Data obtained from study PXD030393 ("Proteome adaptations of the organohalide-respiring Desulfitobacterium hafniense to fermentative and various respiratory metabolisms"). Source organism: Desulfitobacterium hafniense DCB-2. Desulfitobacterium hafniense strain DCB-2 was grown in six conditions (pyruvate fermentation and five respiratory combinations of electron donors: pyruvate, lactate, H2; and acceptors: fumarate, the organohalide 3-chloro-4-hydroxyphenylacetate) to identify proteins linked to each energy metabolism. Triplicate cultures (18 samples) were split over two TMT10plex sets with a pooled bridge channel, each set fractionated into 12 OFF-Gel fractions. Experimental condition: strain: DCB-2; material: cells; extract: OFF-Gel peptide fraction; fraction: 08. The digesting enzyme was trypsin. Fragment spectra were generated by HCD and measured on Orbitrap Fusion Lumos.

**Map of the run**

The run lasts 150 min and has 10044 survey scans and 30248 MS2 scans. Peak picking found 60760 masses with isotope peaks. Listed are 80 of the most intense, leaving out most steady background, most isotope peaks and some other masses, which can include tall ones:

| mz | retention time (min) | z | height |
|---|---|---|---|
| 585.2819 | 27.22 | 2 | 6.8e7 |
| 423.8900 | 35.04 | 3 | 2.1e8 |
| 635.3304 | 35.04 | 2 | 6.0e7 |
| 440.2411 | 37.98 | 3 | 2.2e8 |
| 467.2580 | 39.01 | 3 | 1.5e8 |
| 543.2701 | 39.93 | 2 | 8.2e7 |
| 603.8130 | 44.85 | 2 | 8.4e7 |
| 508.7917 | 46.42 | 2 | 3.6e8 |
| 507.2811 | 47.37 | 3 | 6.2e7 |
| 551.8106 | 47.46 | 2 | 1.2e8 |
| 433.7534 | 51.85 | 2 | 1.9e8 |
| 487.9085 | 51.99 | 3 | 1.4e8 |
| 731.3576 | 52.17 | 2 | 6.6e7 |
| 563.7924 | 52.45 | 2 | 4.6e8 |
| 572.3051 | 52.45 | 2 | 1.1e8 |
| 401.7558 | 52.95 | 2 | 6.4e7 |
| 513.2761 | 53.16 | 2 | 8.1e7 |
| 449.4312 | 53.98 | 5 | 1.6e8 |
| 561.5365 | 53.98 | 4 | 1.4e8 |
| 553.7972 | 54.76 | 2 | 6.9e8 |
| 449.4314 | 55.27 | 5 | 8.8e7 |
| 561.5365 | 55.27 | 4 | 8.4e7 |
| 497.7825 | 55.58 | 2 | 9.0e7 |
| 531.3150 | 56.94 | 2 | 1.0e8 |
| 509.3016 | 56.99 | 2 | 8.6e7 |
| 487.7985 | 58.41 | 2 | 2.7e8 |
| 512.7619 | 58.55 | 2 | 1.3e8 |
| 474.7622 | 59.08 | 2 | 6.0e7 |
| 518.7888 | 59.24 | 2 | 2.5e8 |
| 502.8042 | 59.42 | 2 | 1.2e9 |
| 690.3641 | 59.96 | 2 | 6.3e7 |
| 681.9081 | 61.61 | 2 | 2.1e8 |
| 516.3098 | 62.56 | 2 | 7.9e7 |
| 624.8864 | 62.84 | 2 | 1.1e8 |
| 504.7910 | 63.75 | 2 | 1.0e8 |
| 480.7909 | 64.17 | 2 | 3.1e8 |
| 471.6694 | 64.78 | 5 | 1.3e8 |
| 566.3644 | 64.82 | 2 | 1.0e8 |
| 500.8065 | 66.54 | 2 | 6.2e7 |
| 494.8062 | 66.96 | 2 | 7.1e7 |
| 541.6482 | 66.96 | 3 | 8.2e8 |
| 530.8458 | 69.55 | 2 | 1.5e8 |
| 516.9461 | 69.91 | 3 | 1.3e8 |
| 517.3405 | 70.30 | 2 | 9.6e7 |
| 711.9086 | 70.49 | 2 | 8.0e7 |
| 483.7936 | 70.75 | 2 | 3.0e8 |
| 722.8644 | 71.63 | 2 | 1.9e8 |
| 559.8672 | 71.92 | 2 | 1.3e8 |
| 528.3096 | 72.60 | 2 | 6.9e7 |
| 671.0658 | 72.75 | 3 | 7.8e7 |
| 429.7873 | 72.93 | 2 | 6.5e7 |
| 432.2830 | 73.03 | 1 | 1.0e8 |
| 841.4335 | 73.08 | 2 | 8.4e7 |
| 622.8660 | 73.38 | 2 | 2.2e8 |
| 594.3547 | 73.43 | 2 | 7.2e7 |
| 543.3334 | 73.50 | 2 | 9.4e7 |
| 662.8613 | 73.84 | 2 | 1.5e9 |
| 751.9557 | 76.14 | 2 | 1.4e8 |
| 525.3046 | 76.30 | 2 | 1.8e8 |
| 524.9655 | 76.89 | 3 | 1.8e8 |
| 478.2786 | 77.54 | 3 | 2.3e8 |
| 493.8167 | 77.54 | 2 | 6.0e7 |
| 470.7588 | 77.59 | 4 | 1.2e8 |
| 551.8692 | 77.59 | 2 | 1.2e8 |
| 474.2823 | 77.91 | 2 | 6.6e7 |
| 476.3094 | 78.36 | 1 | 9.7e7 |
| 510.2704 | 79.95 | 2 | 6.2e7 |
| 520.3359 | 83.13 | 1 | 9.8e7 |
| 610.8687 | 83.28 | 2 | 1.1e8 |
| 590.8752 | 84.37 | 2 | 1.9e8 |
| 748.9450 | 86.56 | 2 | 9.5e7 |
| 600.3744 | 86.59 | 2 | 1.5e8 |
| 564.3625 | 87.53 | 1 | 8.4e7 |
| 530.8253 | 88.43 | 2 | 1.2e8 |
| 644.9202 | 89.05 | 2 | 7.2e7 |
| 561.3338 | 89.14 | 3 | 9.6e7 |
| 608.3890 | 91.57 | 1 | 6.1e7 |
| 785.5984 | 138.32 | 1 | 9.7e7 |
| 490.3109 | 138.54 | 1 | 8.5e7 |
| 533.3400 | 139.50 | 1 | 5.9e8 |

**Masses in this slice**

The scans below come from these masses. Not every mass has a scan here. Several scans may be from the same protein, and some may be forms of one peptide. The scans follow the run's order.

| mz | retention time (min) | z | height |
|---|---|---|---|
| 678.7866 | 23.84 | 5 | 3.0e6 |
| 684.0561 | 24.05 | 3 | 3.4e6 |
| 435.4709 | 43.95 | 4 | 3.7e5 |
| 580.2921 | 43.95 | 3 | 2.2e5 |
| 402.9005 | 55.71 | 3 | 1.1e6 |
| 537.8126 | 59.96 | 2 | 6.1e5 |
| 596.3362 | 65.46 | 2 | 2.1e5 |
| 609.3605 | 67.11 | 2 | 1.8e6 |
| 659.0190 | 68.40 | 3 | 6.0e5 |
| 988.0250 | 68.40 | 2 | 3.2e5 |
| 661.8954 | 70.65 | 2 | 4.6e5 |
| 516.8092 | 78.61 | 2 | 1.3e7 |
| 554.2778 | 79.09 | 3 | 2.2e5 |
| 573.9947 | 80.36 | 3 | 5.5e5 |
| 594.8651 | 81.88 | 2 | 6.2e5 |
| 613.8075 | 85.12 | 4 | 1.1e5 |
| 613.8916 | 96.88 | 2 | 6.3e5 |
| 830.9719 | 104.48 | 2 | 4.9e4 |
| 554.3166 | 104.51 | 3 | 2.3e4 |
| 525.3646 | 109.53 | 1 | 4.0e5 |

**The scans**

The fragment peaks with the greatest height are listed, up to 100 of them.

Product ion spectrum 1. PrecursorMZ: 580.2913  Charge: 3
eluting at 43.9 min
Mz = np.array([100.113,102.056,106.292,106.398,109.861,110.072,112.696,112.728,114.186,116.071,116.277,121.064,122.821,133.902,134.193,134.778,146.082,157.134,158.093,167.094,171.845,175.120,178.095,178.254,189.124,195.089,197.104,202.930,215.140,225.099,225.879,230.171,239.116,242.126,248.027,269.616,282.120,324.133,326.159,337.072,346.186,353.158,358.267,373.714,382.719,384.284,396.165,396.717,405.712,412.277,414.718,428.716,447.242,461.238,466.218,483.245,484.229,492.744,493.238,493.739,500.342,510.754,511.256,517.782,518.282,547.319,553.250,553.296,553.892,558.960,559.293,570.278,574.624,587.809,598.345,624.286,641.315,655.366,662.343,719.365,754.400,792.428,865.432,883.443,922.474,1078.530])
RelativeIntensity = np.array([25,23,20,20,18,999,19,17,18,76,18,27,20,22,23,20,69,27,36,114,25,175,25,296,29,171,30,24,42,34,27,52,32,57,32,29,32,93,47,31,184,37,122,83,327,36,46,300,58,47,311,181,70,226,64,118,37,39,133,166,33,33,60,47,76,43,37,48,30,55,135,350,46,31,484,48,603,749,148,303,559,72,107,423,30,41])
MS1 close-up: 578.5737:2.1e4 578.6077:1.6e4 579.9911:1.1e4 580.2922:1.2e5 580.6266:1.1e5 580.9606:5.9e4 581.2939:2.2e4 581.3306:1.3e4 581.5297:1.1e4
ID: (tmt)-M(ox)VADGHEIASHGNR (0.99)
Protein: Polysaccharide deacetylase (Dhaf_3012, B8FYW2)
Assignments: 110.072 = Imm-H, 655.366 = b5-CH4SO, 641.315 = y6, 754.400 = y7, 598.345 = b4-CH4SO, 883.443 = y8, 570.278 = y5, 719.365 = b5, 346.186 = y3, 428.716 = b6++, 175.120 = y1, 195.089 = int(GH), 493.739 = b7++ isotope, 662.343 = b4, 493.238 = b7++, 483.245 = y4, 167.094 = int(GH-CO), 865.432 = y8-H2O, 324.133 = int(GHE), 792.428 = b6-CH4SO, 466.218 = y4-NH3, 242.126 = y4++, 558.960 = precursor-CH4SO+++, 230.171 = intact tag, 624.286 = y6-NH3, 412.277 = b2-CH4SO, 396.165 = int(SHGN), 547.319 = b3, 553.250 = y5-NH3, 353.158 = int(ASHG), 484.229 = b7-H2O++, 158.093 = y1-NH3, 225.099 = int(SH), 510.754 = y9++, 282.120 = int(SHG), 197.104 = int(SH-CO), 102.056 = Imm-E

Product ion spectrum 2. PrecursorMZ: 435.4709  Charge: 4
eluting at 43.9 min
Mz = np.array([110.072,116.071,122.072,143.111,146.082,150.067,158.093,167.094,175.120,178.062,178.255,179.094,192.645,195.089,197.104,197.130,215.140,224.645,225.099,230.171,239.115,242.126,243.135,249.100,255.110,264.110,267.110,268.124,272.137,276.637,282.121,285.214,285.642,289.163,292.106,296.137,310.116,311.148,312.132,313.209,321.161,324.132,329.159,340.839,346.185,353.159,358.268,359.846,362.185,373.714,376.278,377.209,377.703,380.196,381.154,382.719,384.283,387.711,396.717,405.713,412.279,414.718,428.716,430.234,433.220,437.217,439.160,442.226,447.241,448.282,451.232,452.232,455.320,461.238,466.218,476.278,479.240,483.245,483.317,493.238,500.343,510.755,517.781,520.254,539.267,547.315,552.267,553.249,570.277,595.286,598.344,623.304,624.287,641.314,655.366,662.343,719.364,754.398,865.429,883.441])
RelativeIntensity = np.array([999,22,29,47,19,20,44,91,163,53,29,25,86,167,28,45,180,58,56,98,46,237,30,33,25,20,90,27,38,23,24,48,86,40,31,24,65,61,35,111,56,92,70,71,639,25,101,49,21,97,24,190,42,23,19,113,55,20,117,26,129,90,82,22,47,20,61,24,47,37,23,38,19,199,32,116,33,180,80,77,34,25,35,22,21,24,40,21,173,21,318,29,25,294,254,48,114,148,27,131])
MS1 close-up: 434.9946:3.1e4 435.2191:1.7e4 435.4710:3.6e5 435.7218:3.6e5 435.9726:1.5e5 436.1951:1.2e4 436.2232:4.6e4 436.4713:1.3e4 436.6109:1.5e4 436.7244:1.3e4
Same neutral mass as scan 1, in a different charge state and at about the same time. The peaks in common include scan 1's y3, y4, y4++, y5, y6, y7, y8 and y9++.
ID: (tmt)-M(ox)VADGHEIASHGNR (0.99)
Protein: Polysaccharide deacetylase (Dhaf_3012, B8FYW2)
Assignments: 110.072 = Imm-H, 346.185 = y3, 598.344 = b4-CH4SO, 641.314 = y6, 655.366 = b5-CH4SO, 242.126 = y4++, 377.209 = b1, 215.140 = int(EI-CO), 483.245 = y4, 570.277 = y5, 195.089 = int(GH), 175.120 = y1, 754.398 = y7, 883.441 = y8, 412.279 = b2-CH4SO, 476.278 = b2, 719.364 = b5, 230.171 = intact tag, 324.132 = int(GHE), 167.094 = int(GH-CO), 267.110 = int(HE), 285.642 = y5++, 428.716 = b6++, 483.317 = b3-CH4SO, 493.238 = b7++, 340.839 = y9+++, 329.159 = y3-NH3, 310.116 = int(DGH), 439.160 = int(DGHE), 321.161 = y6++, 225.099 = int(SH), 359.846 = y10+++, 662.343 = b4, 433.220 = y8-H2O++, 239.115 = int(HE-CO), 158.093 = y1-NH3, 377.703 = y7++, 552.267 = y5-H2O, 289.163 = y2, 272.137 = y2-NH3, 448.282 = a2, 249.100 = int(HE-H2O), 466.218 = y4-NH3, 243.135 = int(EI), 623.304 = y6-H2O, 197.104 = int(SH-CO), 865.429 = y8-H2O, 510.755 = y9++, 624.287 = y6-NH3, 353.159 = int(ASHG), 442.226 = y8++, 282.121 = int(SHG), 296.137 = int(ASH), 547.315 = b3, 276.637 = y5-H2O++, 451.232 = int(HEIA), 380.196 = int(HEI), 553.249 = y5-NH3, 362.185 = int(HEI-H2O), 539.267 = y10++, 264.110 = int(SHG-H2O), 437.217 = int(GHEI), 381.154 = int(ADGH)

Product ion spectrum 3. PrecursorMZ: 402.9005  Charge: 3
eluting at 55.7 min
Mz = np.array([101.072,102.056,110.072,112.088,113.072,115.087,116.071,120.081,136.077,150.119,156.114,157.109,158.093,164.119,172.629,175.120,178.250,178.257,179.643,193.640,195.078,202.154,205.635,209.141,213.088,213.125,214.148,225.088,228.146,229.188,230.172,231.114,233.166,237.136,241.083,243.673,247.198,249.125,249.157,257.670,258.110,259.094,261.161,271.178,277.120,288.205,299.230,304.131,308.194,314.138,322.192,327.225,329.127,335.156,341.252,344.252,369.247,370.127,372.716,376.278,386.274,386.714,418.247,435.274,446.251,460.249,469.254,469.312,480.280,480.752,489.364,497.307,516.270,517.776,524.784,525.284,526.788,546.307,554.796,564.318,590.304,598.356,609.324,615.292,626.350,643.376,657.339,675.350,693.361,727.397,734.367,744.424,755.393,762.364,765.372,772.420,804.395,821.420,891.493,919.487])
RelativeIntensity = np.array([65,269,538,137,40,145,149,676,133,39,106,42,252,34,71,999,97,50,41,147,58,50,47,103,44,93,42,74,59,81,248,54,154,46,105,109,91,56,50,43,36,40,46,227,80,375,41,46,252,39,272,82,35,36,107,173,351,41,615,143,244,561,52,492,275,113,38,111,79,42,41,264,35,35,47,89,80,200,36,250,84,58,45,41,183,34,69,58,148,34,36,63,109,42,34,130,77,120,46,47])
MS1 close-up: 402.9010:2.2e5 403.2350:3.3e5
ID: (tmt)-RQEEFLR (0.99)
Protein: RNA polymerase, sigma 54 subunit, RpoN (Dhaf_4719, B8FXW3)
Assignments: 175.120 = y1, 120.081 = Imm-F, 386.714 = b4++, 435.274 = y3, 288.205 = y2, 322.192 = b3++, 102.056 = Imm-E, 497.307 = b2-NH3, 158.093 = y1-NH3, 564.318 = y4, 230.172 = intact tag, 386.274 = b1, 271.178 = y2-NH3, 546.307 = y4-H2O, 626.350 = b3-NH3, 233.166 = int(FL-CO), 693.361 = y5, 193.640 = b1++, 112.088 = Imm-R-NH3, 772.420 = b4, 821.420 = y6, 460.249 = b5++, 755.393 = b4-NH3, 241.083 = int(EE-H2O), 277.120 = int(EF), 804.395 = y6-NH3, 101.072 = Imm-Q, 744.424 = a4, 675.350 = y5-H2O, 249.125 = int(EF-CO), 418.247 = y3-NH3, 249.157 = b2-NH3++, 919.487 = b5, 261.161 = int(FL), 891.493 = a5, 257.670 = b2++, 157.109 = y1-H2O, 259.094 = int(EE), 258.110 = int(QE), 643.376 = b3

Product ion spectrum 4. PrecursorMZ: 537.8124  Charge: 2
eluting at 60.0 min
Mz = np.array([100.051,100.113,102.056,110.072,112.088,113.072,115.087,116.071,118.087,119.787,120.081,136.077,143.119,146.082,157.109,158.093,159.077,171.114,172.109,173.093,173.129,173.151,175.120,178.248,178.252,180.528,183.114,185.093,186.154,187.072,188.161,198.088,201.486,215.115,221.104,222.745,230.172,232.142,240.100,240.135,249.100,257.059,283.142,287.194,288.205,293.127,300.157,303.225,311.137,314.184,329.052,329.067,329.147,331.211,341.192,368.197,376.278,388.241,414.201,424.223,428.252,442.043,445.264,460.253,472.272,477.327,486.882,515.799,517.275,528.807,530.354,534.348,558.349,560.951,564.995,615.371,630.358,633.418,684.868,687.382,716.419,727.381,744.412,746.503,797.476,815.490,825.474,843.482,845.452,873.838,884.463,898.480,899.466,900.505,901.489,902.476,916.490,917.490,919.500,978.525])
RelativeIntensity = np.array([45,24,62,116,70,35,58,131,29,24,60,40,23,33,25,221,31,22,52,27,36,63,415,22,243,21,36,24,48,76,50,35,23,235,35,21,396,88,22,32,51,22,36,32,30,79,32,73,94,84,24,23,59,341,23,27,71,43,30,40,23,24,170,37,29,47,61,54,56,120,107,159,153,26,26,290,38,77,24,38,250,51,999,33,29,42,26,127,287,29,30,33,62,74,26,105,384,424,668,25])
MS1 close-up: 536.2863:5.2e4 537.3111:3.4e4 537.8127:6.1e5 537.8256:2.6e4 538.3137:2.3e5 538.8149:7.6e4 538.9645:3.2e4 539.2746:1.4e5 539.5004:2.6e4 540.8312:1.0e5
ID: (tmt)-TGGLGEVGR (0.99)
Protein: Glycogen synthase (glgA, B8G1G3)
Assignments: 744.412 = b6, 175.120 = y1, 230.172 = intact tag, 331.211 = y3, 615.371 = b5, 716.419 = a6, 215.115 = y2-NH3, 158.093 = y1-NH3, 445.264 = b3, 558.349 = b4, 843.482 = b7, 528.807 = precursor-H2O++, 530.354 = a4, 232.142 = y2, 314.184 = y3-NH3, 900.505 = b8, 303.225 = a1, 112.088 = Imm-R-NH3, 102.056 = Imm-E, 517.275 = y5, 727.381 = y8-NH3, 388.241 = b2, 815.490 = a7, 630.358 = y6, 687.382 = y7, 460.253 = y4, 300.157 = int(LGE), 825.474 = b7-H2O, 157.109 = y1-H2O

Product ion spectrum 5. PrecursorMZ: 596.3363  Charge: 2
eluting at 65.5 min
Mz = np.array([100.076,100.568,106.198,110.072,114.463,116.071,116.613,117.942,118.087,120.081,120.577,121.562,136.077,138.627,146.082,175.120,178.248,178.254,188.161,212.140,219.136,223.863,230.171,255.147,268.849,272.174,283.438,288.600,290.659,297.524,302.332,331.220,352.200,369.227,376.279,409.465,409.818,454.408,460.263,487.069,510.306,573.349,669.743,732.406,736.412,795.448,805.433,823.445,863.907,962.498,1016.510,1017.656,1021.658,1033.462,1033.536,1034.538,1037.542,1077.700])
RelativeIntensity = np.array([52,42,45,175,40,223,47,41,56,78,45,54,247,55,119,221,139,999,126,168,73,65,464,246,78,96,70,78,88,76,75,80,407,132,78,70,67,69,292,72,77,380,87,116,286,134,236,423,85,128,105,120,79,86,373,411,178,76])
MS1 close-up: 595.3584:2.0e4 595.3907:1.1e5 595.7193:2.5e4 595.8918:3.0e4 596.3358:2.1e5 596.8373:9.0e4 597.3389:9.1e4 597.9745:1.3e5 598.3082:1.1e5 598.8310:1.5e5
ID: (tmt)-TEIYSPPR (0.95)
Protein: Major facilitator superfamily MFS_1 (Dhaf_0383, B8G1S7)
Assignments: 230.171 = intact tag, 823.445 = b5, 352.200 = y3-NH3, 573.349 = b3, 460.263 = b2, 736.412 = b4, 136.077 = Imm-Y, 255.147 = y2-NH3, 805.433 = b5-H2O, 175.120 = y1, 795.448 = a5, 369.227 = y3, 732.406 = y6, 272.174 = y2, 331.220 = b1

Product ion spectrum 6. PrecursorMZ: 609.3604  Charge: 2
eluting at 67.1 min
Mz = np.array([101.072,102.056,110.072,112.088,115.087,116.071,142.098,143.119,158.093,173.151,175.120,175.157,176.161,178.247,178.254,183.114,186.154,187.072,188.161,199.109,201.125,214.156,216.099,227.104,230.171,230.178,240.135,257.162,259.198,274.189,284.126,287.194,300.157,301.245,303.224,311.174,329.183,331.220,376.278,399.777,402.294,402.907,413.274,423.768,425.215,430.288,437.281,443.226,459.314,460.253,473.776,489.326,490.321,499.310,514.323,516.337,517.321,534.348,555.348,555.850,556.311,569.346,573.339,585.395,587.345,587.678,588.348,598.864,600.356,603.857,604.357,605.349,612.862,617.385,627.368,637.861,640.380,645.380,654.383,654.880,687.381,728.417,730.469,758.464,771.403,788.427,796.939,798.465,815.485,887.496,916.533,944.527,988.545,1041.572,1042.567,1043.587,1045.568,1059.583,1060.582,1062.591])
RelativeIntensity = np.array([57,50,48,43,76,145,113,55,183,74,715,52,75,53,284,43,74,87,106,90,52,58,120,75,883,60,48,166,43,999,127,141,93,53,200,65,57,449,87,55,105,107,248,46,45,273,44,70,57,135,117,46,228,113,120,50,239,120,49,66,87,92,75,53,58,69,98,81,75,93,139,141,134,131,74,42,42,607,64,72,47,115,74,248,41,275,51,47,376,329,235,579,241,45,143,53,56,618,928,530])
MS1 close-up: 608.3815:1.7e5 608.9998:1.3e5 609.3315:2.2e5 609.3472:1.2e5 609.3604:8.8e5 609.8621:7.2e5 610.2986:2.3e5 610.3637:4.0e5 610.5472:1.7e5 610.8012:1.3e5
ID: (tmt)-TVSQLGEVR (0.99)
Protein: Alkaline shock response membrane anchor protein AmaP (Dhaf_3505, B8FQ62)
Assignments: 274.189 = y2, 230.171 = intact tag, 175.120 = y1, 645.380 = b4, 944.527 = b7, 331.220 = b1, 815.485 = b6, 887.496 = y8, 788.427 = y7, 430.288 = b2, 758.464 = b5, 517.321 = b3, 916.533 = a7, 303.224 = a1, 158.093 = y1-NH3, 257.162 = y2-NH3, 460.253 = y4, 617.385 = a4, 216.099 = int(SQ), 499.310 = b3-H2O, 402.294 = a2, 300.157 = int(LGE), 187.072 = int(GE), 556.311 = y5-NH3, 573.339 = y5, 600.356 = precursor-H2O++, 730.469 = a5, 627.368 = b4-H2O, 443.226 = y4-NH3, 311.174 = int(SQL-H2O), 329.183 = int(SQL), 101.072 = Imm-Q, 102.056 = Imm-E, 798.465 = b6-NH3, 489.326 = a3, 112.088 = Imm-R-NH3, 771.403 = y7-NH3

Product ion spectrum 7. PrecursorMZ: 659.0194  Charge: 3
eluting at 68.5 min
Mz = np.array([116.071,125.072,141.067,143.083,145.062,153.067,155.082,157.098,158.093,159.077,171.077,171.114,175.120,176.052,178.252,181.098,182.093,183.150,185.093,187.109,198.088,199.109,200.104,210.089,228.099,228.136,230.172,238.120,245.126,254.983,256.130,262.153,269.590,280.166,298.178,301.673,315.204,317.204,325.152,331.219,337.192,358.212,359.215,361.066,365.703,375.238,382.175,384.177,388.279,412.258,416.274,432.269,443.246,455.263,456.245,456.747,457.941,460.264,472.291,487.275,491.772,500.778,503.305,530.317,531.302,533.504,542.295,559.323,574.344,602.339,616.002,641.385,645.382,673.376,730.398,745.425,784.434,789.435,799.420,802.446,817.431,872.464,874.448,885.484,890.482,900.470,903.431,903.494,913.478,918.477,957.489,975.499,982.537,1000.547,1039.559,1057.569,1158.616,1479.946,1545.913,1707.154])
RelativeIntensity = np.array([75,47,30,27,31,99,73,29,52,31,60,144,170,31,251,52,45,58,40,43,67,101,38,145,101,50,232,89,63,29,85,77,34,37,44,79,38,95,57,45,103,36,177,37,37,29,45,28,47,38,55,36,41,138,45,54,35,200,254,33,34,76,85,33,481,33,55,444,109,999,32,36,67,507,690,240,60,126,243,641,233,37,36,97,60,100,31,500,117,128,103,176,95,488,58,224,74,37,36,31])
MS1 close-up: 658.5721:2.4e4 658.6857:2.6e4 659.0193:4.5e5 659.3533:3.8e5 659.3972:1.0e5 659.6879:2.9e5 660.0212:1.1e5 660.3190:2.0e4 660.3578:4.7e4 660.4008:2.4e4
ID: (tmt)-ETAAAGSTGPTGSVSPLSR (0.99)
Protein: Major facilitator superfamily MFS_1 (Dhaf_0383, B8G1S7)
Assignments: 602.339 = b4, 730.398 = b6, 802.446 = y8, 673.376 = b5, 903.494 = y9, 1000.547 = y10, 531.302 = b3, 559.323 = y5, 472.291 = y4, 799.420 = b7-H2O, 745.425 = y7, 817.431 = b7, 230.172 = intact tag, 1057.569 = y11, 460.264 = b2, 359.215 = b1, 975.499 = b9, 175.120 = y1, 171.114 = int(PT-CO), 455.263 = y4-NH3, 918.477 = b8, 789.435 = a7, 574.344 = a4, 957.489 = b9-H2O, 199.109 = int(PT), 900.470 = b8-H2O, 885.484 = y9-H2O, 982.537 = y10-H2O, 238.120 = int(TGP-H2O), 256.130 = int(TGP), 503.305 = a3, 262.153 = y2, 500.778 = y10++, 1158.616 = y12, 155.082 = int(GP), 645.382 = a5, 245.126 = y2-NH3, 890.482 = a8, 784.434 = y8-H2O, 1039.559 = y11-H2O, 542.295 = y5-NH3, 158.093 = y1-NH3, 181.098 = int(PT-H2O), 228.136 = y4-NH3++, 331.219 = a1, 298.178 = int(SPL), 187.109 = int(SV), 443.246 = y9-H2O++, 185.093 = int(SP), 200.104 = int(AAG), 280.166 = y5++, 432.269 = a2, 358.212 = y3-NH3, 491.772 = y10-H2O++, 159.077 = int(TG), 145.062 = int(GS), 141.067 = int(TG-H2O), 157.098 = int(SP-CO), 375.238 = y3, 143.083 = int(AA)

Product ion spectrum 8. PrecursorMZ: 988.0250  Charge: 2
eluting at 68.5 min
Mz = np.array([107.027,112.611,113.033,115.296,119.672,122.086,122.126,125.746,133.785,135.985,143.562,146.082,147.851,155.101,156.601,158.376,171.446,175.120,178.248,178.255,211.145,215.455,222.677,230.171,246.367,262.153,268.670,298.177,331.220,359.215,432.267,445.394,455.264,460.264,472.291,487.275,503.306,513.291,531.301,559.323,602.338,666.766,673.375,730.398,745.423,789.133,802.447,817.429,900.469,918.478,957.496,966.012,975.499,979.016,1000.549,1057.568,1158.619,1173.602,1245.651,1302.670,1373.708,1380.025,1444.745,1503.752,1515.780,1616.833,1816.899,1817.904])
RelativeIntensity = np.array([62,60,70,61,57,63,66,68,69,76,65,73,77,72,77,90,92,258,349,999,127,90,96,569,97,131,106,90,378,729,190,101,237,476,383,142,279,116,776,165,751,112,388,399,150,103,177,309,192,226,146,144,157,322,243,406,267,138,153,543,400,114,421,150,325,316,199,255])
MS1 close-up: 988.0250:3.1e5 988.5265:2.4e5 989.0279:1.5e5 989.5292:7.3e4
The same neutral mass as scan 7, in a different charge state and at about the same time. The peaks in common include that scan's y2, y4, y5, y7, y8, y10, y11 and y12.
ID: (tmt)-ETAAAGSTGPTGSVSPLSR (0.99)
Protein: Major facilitator superfamily MFS_1 (Dhaf_0383, B8G1S7)
Assignments: 531.301 = b3, 602.338 = b4, 359.215 = b1, 230.171 = intact tag, 1302.670 = y14, 460.264 = b2, 1444.745 = y16, 1057.568 = y11, 1373.708 = y15, 730.398 = b6, 673.375 = b5, 472.291 = y4, 331.220 = a1, 1515.780 = y17, 979.016 = precursor-H2O++, 1616.833 = y18, 817.429 = b7, 503.306 = a3, 1158.619 = y12, 175.120 = y1, 1000.549 = y10, 455.264 = y4-NH3, 918.478 = b8, 900.469 = b8-H2O, 432.267 = a2, 802.447 = y8, 559.323 = y5, 975.499 = b9, 1245.651 = y13, 745.423 = y7, 1503.752 = b15, 957.496 = b9-H2O, 1173.602 = b11, 262.153 = y2, 211.145 = int(PL), 513.291 = b3-H2O, 298.177 = int(SPL)

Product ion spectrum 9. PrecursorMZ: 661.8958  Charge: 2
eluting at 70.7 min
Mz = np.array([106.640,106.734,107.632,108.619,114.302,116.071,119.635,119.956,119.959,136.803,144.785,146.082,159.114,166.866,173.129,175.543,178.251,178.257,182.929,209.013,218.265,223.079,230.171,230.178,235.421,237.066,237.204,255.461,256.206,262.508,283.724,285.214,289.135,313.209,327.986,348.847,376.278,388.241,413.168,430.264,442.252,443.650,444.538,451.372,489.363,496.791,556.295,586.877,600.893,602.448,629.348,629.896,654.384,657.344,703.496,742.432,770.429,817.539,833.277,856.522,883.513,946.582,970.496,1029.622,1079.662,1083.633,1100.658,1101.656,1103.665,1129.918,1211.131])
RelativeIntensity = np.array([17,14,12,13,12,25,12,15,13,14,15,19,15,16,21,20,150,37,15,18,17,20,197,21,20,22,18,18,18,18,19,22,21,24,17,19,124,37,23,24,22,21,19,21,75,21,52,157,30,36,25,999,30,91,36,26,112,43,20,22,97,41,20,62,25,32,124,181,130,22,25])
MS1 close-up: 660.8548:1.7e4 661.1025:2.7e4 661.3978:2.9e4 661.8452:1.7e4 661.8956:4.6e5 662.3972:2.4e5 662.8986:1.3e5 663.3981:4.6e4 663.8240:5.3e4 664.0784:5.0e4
ID: (tmt)-M(ox)ENTLIK(tmt) (0.90)
Protein: Asparagine--tRNA ligase (asnS, Q24MK1)
Assignments: 629.896 = precursor-CH4SO++, 230.171 = intact tag, 376.278 = y1, 770.429 = b5-CH4SO, 883.513 = b6-CH4SO, 657.344 = b4-CH4SO, 489.363 = y2, 556.295 = b3-CH4SO, 817.539 = y5, 946.582 = y6, 703.496 = y4, 602.448 = y3, 442.252 = b2-CH4SO

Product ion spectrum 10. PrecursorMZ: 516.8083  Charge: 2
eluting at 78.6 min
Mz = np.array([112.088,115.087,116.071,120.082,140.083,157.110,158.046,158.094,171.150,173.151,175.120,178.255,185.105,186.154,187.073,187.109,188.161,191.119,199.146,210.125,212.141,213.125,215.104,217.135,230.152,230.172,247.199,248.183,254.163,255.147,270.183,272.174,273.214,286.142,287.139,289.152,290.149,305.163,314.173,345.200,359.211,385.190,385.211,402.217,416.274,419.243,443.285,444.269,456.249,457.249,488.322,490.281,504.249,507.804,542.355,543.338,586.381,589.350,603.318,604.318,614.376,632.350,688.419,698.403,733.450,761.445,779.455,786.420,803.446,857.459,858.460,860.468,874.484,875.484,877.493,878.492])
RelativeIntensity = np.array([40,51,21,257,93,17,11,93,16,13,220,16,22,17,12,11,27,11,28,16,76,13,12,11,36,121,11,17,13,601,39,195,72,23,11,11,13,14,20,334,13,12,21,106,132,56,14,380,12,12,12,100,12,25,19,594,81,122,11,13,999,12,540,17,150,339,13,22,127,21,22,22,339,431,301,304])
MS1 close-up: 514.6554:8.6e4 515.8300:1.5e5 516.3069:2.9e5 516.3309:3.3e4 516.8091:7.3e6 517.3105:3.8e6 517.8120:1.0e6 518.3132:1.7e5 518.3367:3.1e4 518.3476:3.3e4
ID: (tmt)-DVVAFPR (0.99)
Protein: Asparagine--tRNA ligase (asnS, Q24MK1)
Assignments: 614.376 = b4, 255.147 = y2-NH3, 543.338 = b3, 688.419 = y6, 444.269 = b2, 761.445 = b5, 345.200 = b1, 120.082 = Imm-F, 175.120 = y1, 272.174 = y2, 733.450 = a5, 416.274 = a2, 589.350 = y5, 230.172 = intact tag, 402.217 = y3-NH3, 490.281 = y4, 158.094 = y1-NH3, 586.381 = a4, 419.243 = y3, 112.088 = Imm-R-NH3, 270.183 = int(VVA), 199.146 = int(VV), 507.804 = precursor-H2O++, 157.110 = y1-H2O, 171.150 = int(VV-CO), 254.163 = y2-H2O

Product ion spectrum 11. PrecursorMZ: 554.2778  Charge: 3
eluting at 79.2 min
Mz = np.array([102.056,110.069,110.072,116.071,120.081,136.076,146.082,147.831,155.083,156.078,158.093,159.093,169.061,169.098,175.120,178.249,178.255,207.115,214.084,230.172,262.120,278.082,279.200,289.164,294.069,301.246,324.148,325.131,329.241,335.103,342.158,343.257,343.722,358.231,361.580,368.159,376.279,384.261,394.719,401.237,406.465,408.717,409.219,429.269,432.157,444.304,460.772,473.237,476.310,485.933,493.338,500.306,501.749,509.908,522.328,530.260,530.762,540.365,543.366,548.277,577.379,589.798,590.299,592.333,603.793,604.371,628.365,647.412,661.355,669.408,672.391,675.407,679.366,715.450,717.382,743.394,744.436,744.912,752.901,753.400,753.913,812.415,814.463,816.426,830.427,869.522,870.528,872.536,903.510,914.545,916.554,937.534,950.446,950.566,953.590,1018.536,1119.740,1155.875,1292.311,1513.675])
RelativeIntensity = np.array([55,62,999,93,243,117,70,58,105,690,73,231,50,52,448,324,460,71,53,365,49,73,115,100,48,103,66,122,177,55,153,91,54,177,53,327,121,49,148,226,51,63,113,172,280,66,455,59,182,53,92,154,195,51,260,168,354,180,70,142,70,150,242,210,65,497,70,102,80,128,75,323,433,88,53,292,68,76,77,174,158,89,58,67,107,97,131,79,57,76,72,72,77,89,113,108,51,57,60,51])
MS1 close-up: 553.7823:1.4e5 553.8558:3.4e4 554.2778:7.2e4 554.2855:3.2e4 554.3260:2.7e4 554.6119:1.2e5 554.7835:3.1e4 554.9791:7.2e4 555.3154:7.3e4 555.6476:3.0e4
ID: (tmt)-QAYSHEGGFLWH (0.99)
Protein: Type I restriction enzyme endonuclease subunit (Dhaf_3955, B8FSI0)
Assignments: 110.072 = Imm-H, 156.078 = y1, 679.366 = b4, 230.172 = intact tag, 120.081 = Imm-F, 159.093 = Imm-W, 592.333 = b3, 501.749 = b7++, 358.231 = b1, 429.269 = b2, 530.260 = b8++, 342.158 = y2, 548.277 = precursor-H2O+++, 136.076 = Imm-Y, 661.355 = b4-H2O, 816.426 = b5, 324.148 = y2-H2O, 603.793 = b9++, 408.717 = b5++, 473.237 = b6++, 102.056 = Imm-E, 262.120 = int(GGF)

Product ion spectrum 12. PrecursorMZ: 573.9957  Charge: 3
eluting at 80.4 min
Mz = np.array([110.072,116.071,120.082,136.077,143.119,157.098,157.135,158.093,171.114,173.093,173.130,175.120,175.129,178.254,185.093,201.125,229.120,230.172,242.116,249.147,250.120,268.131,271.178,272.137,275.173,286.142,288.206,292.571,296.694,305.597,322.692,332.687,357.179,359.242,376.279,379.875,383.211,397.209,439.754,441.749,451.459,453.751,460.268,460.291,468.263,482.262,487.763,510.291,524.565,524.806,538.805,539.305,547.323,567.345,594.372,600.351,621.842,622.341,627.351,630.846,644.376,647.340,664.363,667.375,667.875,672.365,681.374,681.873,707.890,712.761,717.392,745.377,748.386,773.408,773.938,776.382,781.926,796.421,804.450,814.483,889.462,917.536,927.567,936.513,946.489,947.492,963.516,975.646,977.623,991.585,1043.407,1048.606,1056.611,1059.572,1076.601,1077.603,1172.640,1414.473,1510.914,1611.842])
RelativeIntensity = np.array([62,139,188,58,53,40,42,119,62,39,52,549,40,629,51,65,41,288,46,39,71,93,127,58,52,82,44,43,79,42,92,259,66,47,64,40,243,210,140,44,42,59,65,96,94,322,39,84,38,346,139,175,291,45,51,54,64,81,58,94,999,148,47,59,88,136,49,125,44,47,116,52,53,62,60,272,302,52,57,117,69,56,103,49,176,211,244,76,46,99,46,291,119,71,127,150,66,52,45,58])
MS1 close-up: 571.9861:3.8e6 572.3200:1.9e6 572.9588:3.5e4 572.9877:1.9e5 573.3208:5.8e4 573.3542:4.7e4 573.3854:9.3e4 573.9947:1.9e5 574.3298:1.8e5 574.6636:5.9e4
ID: (tmt)-YRDELGIPSTALR (0.99)
Protein: RNA polymerase, sigma 54 subunit, RpoN (Dhaf_4719, B8FXW3)
Assignments: 644.376 = y6, 175.120 = y1, 482.262 = b6++, 1048.606 = a7, 547.323 = y5, 230.172 = intact tag, 776.382 = b4-NH3, 332.687 = b3++, 963.516 = b6, 947.492 = b6-NH3 isotope, 397.209 = b4++, 946.489 = b6-NH3, 539.305 = b7++ isotope, 1077.603 = b7 isotope, 647.340 = b3-NH3, 538.805 = b7++, 672.365 = b10-H2O++, 1076.601 = b7, 271.178 = y2-NH3, 1056.611 = y10, 158.093 = y1-NH3, 814.483 = y8, 927.567 = y9, 460.291 = y4, 630.846 = b9++, 268.131 = int(PST-H2O), 322.692 = y6++, 286.142 = int(PST), 622.341 = b9-H2O++ isotope, 1059.572 = b7-NH3, 889.462 = b5-NH3, 357.179 = int(PSTA), 621.842 = b9-H2O++, 171.114 = int(LG), 453.751 = b5++, 136.077 = Imm-Y, 272.137 = int(RD), 627.351 = y6-NH3, 143.119 = int(LG-CO), 275.173 = b2++, 185.093 = int(PS), 681.374 = b10++, 359.242 = y3, 664.363 = b3, 707.890 = b11-H2O++, 288.206 = y2, 157.098 = int(PS-CO), 173.093 = int(TA)

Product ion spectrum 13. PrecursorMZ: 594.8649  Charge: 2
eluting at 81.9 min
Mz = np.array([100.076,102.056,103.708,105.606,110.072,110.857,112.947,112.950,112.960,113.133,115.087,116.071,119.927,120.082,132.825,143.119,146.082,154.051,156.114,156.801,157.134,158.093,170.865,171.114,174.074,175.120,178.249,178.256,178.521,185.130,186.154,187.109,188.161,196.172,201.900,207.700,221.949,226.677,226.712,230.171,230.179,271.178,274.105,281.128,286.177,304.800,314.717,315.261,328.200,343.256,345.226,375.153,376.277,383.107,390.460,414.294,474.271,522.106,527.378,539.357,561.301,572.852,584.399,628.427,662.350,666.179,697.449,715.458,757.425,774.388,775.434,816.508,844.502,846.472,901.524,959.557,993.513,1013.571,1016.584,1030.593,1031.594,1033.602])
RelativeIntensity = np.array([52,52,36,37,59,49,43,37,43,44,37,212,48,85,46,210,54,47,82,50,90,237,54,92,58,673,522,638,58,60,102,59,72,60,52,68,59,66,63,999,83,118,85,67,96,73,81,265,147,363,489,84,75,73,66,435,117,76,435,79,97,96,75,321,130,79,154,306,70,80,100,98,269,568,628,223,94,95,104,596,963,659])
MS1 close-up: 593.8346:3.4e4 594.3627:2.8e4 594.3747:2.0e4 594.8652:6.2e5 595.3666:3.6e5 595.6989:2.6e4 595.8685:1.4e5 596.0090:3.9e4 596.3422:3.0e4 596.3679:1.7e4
ID: (tmt)-LALTSEGIR (0.99)
Protein: Gamma-glutamyl phosphate reductase (proA, B8FUB6)
Assignments: 230.171 = intact tag, 175.120 = y1, 901.524 = b7, 846.472 = y8, 345.226 = y3, 527.378 = b3, 414.294 = b2, 343.256 = b1, 628.427 = b4, 715.458 = b5, 844.502 = b6, 315.261 = a1, 158.093 = y1-NH3, 143.119 = int(GI-CO), 697.449 = b5-H2O, 328.200 = y3-NH3, 662.350 = y6, 271.178 = y2-NH3, 474.271 = y4, 775.434 = y7, 816.508 = a6, 561.301 = y5, 286.177 = int(ALT), 171.114 = int(GI), 157.134 = int(AL-CO), 274.105 = int(SEG), 375.153 = int(TSEG), 757.425 = y7-H2O, 185.130 = int(AL), 102.056 = Imm-E

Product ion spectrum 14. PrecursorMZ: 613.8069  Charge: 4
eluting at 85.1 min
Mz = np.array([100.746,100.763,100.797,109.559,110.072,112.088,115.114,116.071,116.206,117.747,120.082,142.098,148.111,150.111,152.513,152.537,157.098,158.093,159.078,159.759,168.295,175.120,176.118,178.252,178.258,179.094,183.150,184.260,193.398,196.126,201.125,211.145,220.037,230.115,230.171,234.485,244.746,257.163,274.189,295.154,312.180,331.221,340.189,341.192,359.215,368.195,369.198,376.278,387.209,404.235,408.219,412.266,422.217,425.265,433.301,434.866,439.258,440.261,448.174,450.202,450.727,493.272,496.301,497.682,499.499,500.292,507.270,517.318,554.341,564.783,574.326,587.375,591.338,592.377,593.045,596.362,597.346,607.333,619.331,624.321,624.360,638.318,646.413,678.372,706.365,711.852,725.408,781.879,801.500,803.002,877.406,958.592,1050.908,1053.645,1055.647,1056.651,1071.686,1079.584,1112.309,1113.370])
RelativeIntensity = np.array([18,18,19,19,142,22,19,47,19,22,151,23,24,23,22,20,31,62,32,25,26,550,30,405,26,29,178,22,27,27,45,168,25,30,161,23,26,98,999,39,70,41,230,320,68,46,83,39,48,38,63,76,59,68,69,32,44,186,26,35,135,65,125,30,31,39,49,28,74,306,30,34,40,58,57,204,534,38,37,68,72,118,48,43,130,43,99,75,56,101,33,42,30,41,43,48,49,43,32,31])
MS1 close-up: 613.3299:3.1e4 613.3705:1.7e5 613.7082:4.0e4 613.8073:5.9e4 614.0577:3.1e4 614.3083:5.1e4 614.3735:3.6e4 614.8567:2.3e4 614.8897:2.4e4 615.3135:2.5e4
ID: (tmt)-EPYSHGIDFFGTM(ox)TQALHR (0.99)
Protein: Fumarate reductase/succinate dehydrogenase flavoprotein domain protein (Dhaf_2203, B8FSM6)
Assignments: 175.120 = y1, 564.783 = b8++, 230.171 = intact tag, 120.082 = Imm-F, 110.072 = Imm-H, 450.727 = b6++, 706.365 = b4, 496.301 = y4, 638.318 = b9++, 725.408 = y6, 781.879 = b12-H2O++, 624.360 = y5, 312.180 = y2, 425.265 = y3, 359.215 = b1, 158.093 = y1-NH3, 422.217 = b5++, 507.270 = b7++, 678.372 = a4, 711.852 = b10++, 331.221 = a1, 591.338 = a3, 295.154 = y2-NH3, 607.333 = y5-NH3, 619.331 = b3, 112.088 = Imm-R-NH3

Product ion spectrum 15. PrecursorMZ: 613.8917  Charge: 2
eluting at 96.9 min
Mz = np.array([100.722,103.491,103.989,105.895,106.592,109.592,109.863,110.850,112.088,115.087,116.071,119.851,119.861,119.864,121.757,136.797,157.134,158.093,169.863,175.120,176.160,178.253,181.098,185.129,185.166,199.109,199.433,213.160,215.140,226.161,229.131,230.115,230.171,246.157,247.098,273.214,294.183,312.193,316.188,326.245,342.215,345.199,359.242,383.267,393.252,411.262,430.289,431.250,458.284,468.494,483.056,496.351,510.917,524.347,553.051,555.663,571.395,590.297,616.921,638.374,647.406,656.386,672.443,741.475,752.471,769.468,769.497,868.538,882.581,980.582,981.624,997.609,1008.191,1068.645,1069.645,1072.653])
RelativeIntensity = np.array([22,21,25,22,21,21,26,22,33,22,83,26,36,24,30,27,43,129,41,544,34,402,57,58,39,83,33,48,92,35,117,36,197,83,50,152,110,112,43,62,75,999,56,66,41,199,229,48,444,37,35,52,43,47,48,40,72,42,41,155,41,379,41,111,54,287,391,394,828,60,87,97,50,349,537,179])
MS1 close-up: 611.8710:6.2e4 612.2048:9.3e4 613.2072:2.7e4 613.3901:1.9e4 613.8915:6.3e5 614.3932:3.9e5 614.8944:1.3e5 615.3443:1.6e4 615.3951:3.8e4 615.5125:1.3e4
ID: (tmt)-DIPTLVLAR (0.99)
Protein: Transcriptional regulator, TetR family (Dhaf_1118, B8FZV4)
Assignments: 345.199 = b1, 882.581 = y8, 175.120 = y1, 458.284 = b2, 868.538 = b6, 769.497 = y7, 656.386 = b4, 769.468 = b5, 430.289 = a2, 411.262 = int(PTLV), 230.171 = intact tag, 638.374 = b4-H2O, 158.093 = y1-NH3, 229.131 = y2-NH3, 312.193 = int(IPT), 741.475 = a5, 294.183 = int(IPT-H2O), 215.140 = int(TL), 981.624 = b7, 199.109 = int(PT), 246.157 = y2, 342.215 = y3-NH3, 571.395 = y5, 326.245 = int(LVL), 185.129 = int(LA), 181.098 = int(PT-H2O), 359.242 = y3, 752.471 = y7-NH3, 213.160 = int(LV), 524.347 = int(PTLVL), 157.134 = int(LA-CO), 672.443 = y6, 185.166 = int(LV-CO), 112.088 = Imm-R-NH3

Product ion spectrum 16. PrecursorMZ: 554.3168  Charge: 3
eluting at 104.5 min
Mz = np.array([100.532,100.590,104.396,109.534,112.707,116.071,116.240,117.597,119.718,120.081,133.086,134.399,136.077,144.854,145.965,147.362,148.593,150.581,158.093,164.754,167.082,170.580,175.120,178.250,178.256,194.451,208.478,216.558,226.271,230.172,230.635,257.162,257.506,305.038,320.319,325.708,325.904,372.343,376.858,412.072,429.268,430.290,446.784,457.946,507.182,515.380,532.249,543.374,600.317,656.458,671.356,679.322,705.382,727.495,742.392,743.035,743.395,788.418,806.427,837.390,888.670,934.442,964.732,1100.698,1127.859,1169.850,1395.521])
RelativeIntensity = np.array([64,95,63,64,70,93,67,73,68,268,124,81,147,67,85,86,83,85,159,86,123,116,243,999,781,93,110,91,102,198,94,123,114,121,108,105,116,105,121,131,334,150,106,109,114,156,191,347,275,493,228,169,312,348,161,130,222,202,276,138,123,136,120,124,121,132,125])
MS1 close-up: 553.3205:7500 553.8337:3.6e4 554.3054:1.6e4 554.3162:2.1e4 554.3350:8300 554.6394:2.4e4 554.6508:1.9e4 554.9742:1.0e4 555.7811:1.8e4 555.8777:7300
ID: (tmt)-LSLLAPSAFGEGNR (0.99)
Protein: ATPase (DSY0116, Q251Y7)
Assignments: 656.458 = b4, 727.495 = b5, 543.374 = b3, 120.081 = Imm-F, 175.120 = y1, 230.172 = intact tag, 532.249 = y5, 679.322 = y6, 158.093 = y1-NH3, 515.380 = a3, 430.290 = b2, 837.390 = y8, 934.442 = y9

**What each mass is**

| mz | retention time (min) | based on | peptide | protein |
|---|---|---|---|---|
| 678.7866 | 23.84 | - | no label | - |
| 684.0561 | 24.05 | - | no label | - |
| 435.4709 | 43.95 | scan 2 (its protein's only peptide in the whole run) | (tmt)-M(ox)VADGHEIASHGNR | Polysaccharide deacetylase (B8FYW2) (rests on one peptide) |
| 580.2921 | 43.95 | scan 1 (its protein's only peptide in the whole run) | (tmt)-M(ox)VADGHEIASHGNR | Polysaccharide deacetylase (B8FYW2) (rests on one peptide) |
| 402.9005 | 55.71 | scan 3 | (tmt)-RQEEFLR | RNA polymerase, sigma 54 subunit, RpoN (B8FXW3) |
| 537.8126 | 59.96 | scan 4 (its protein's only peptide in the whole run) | (tmt)-TGGLGEVGR | glgA (rests on one peptide) |
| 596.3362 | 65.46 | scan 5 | (tmt)-TEIYSPPR | Major facilitator superfamily MFS_1 (B8G1S7) |
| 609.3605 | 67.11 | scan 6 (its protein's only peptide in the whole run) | (tmt)-TVSQLGEVR | Alkaline shock response membrane anchor protein AmaP (B8FQ62) (rests on one peptide) |
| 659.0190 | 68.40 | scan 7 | (tmt)-ETAAAGSTGPTGSVSPLSR | Major facilitator superfamily MFS_1 (B8G1S7) |
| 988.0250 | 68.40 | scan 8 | (tmt)-ETAAAGSTGPTGSVSPLSR | Major facilitator superfamily MFS_1 (B8G1S7) |
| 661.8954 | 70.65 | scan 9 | (tmt)-M(ox)ENTLIK(tmt) | asnS |
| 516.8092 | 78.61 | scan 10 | (tmt)-DVVAFPR | asnS |
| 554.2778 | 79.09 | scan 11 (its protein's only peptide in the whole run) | (tmt)-QAYSHEGGFLWH | Type I restriction enzyme endonuclease subunit (B8FSI0) (rests on one peptide) |
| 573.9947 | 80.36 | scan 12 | (tmt)-YRDELGIPSTALR | RNA polymerase, sigma 54 subunit, RpoN (B8FXW3) |
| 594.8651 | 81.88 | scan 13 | (tmt)-LALTSEGIR | proA |
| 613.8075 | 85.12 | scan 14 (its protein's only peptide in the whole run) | (tmt)-EPYSHGIDFFGTM(ox)TQALHR | Fumarate reductase/succinate dehydrogenase flavoprotein domain protein (B8FSM6) (rests on one peptide) |
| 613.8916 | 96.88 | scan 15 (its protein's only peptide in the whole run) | (tmt)-DIPTLVLAR | Transcriptional regulator, TetR family (B8FZV4) (rests on one peptide) |
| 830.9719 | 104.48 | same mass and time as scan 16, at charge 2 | (tmt)-LSLLAPSAFGEGNR | ATPase (Q251Y7) |
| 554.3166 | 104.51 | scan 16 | (tmt)-LSLLAPSAFGEGNR | ATPase (Q251Y7) |
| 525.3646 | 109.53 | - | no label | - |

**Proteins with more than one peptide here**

- Scans 3 and 12: 2 peptides of RNA polymerase, sigma 54 subunit, RpoN (Dhaf_4719, B8FXW3). These scans cover residues 343-349 and 452-464 of its 467 residues.
- Scans 5, 7 and 8: 2 peptides of Major facilitator superfamily MFS_1 (Dhaf_0383, B8G1S7). These scans cover residues 193-219 of its 439 residues.
- Scans 9 and 10: 2 peptides of Asparagine--tRNA ligase (asnS, Q24MK1). These scans cover residues 1-7 and 450-456 of its 463 residues.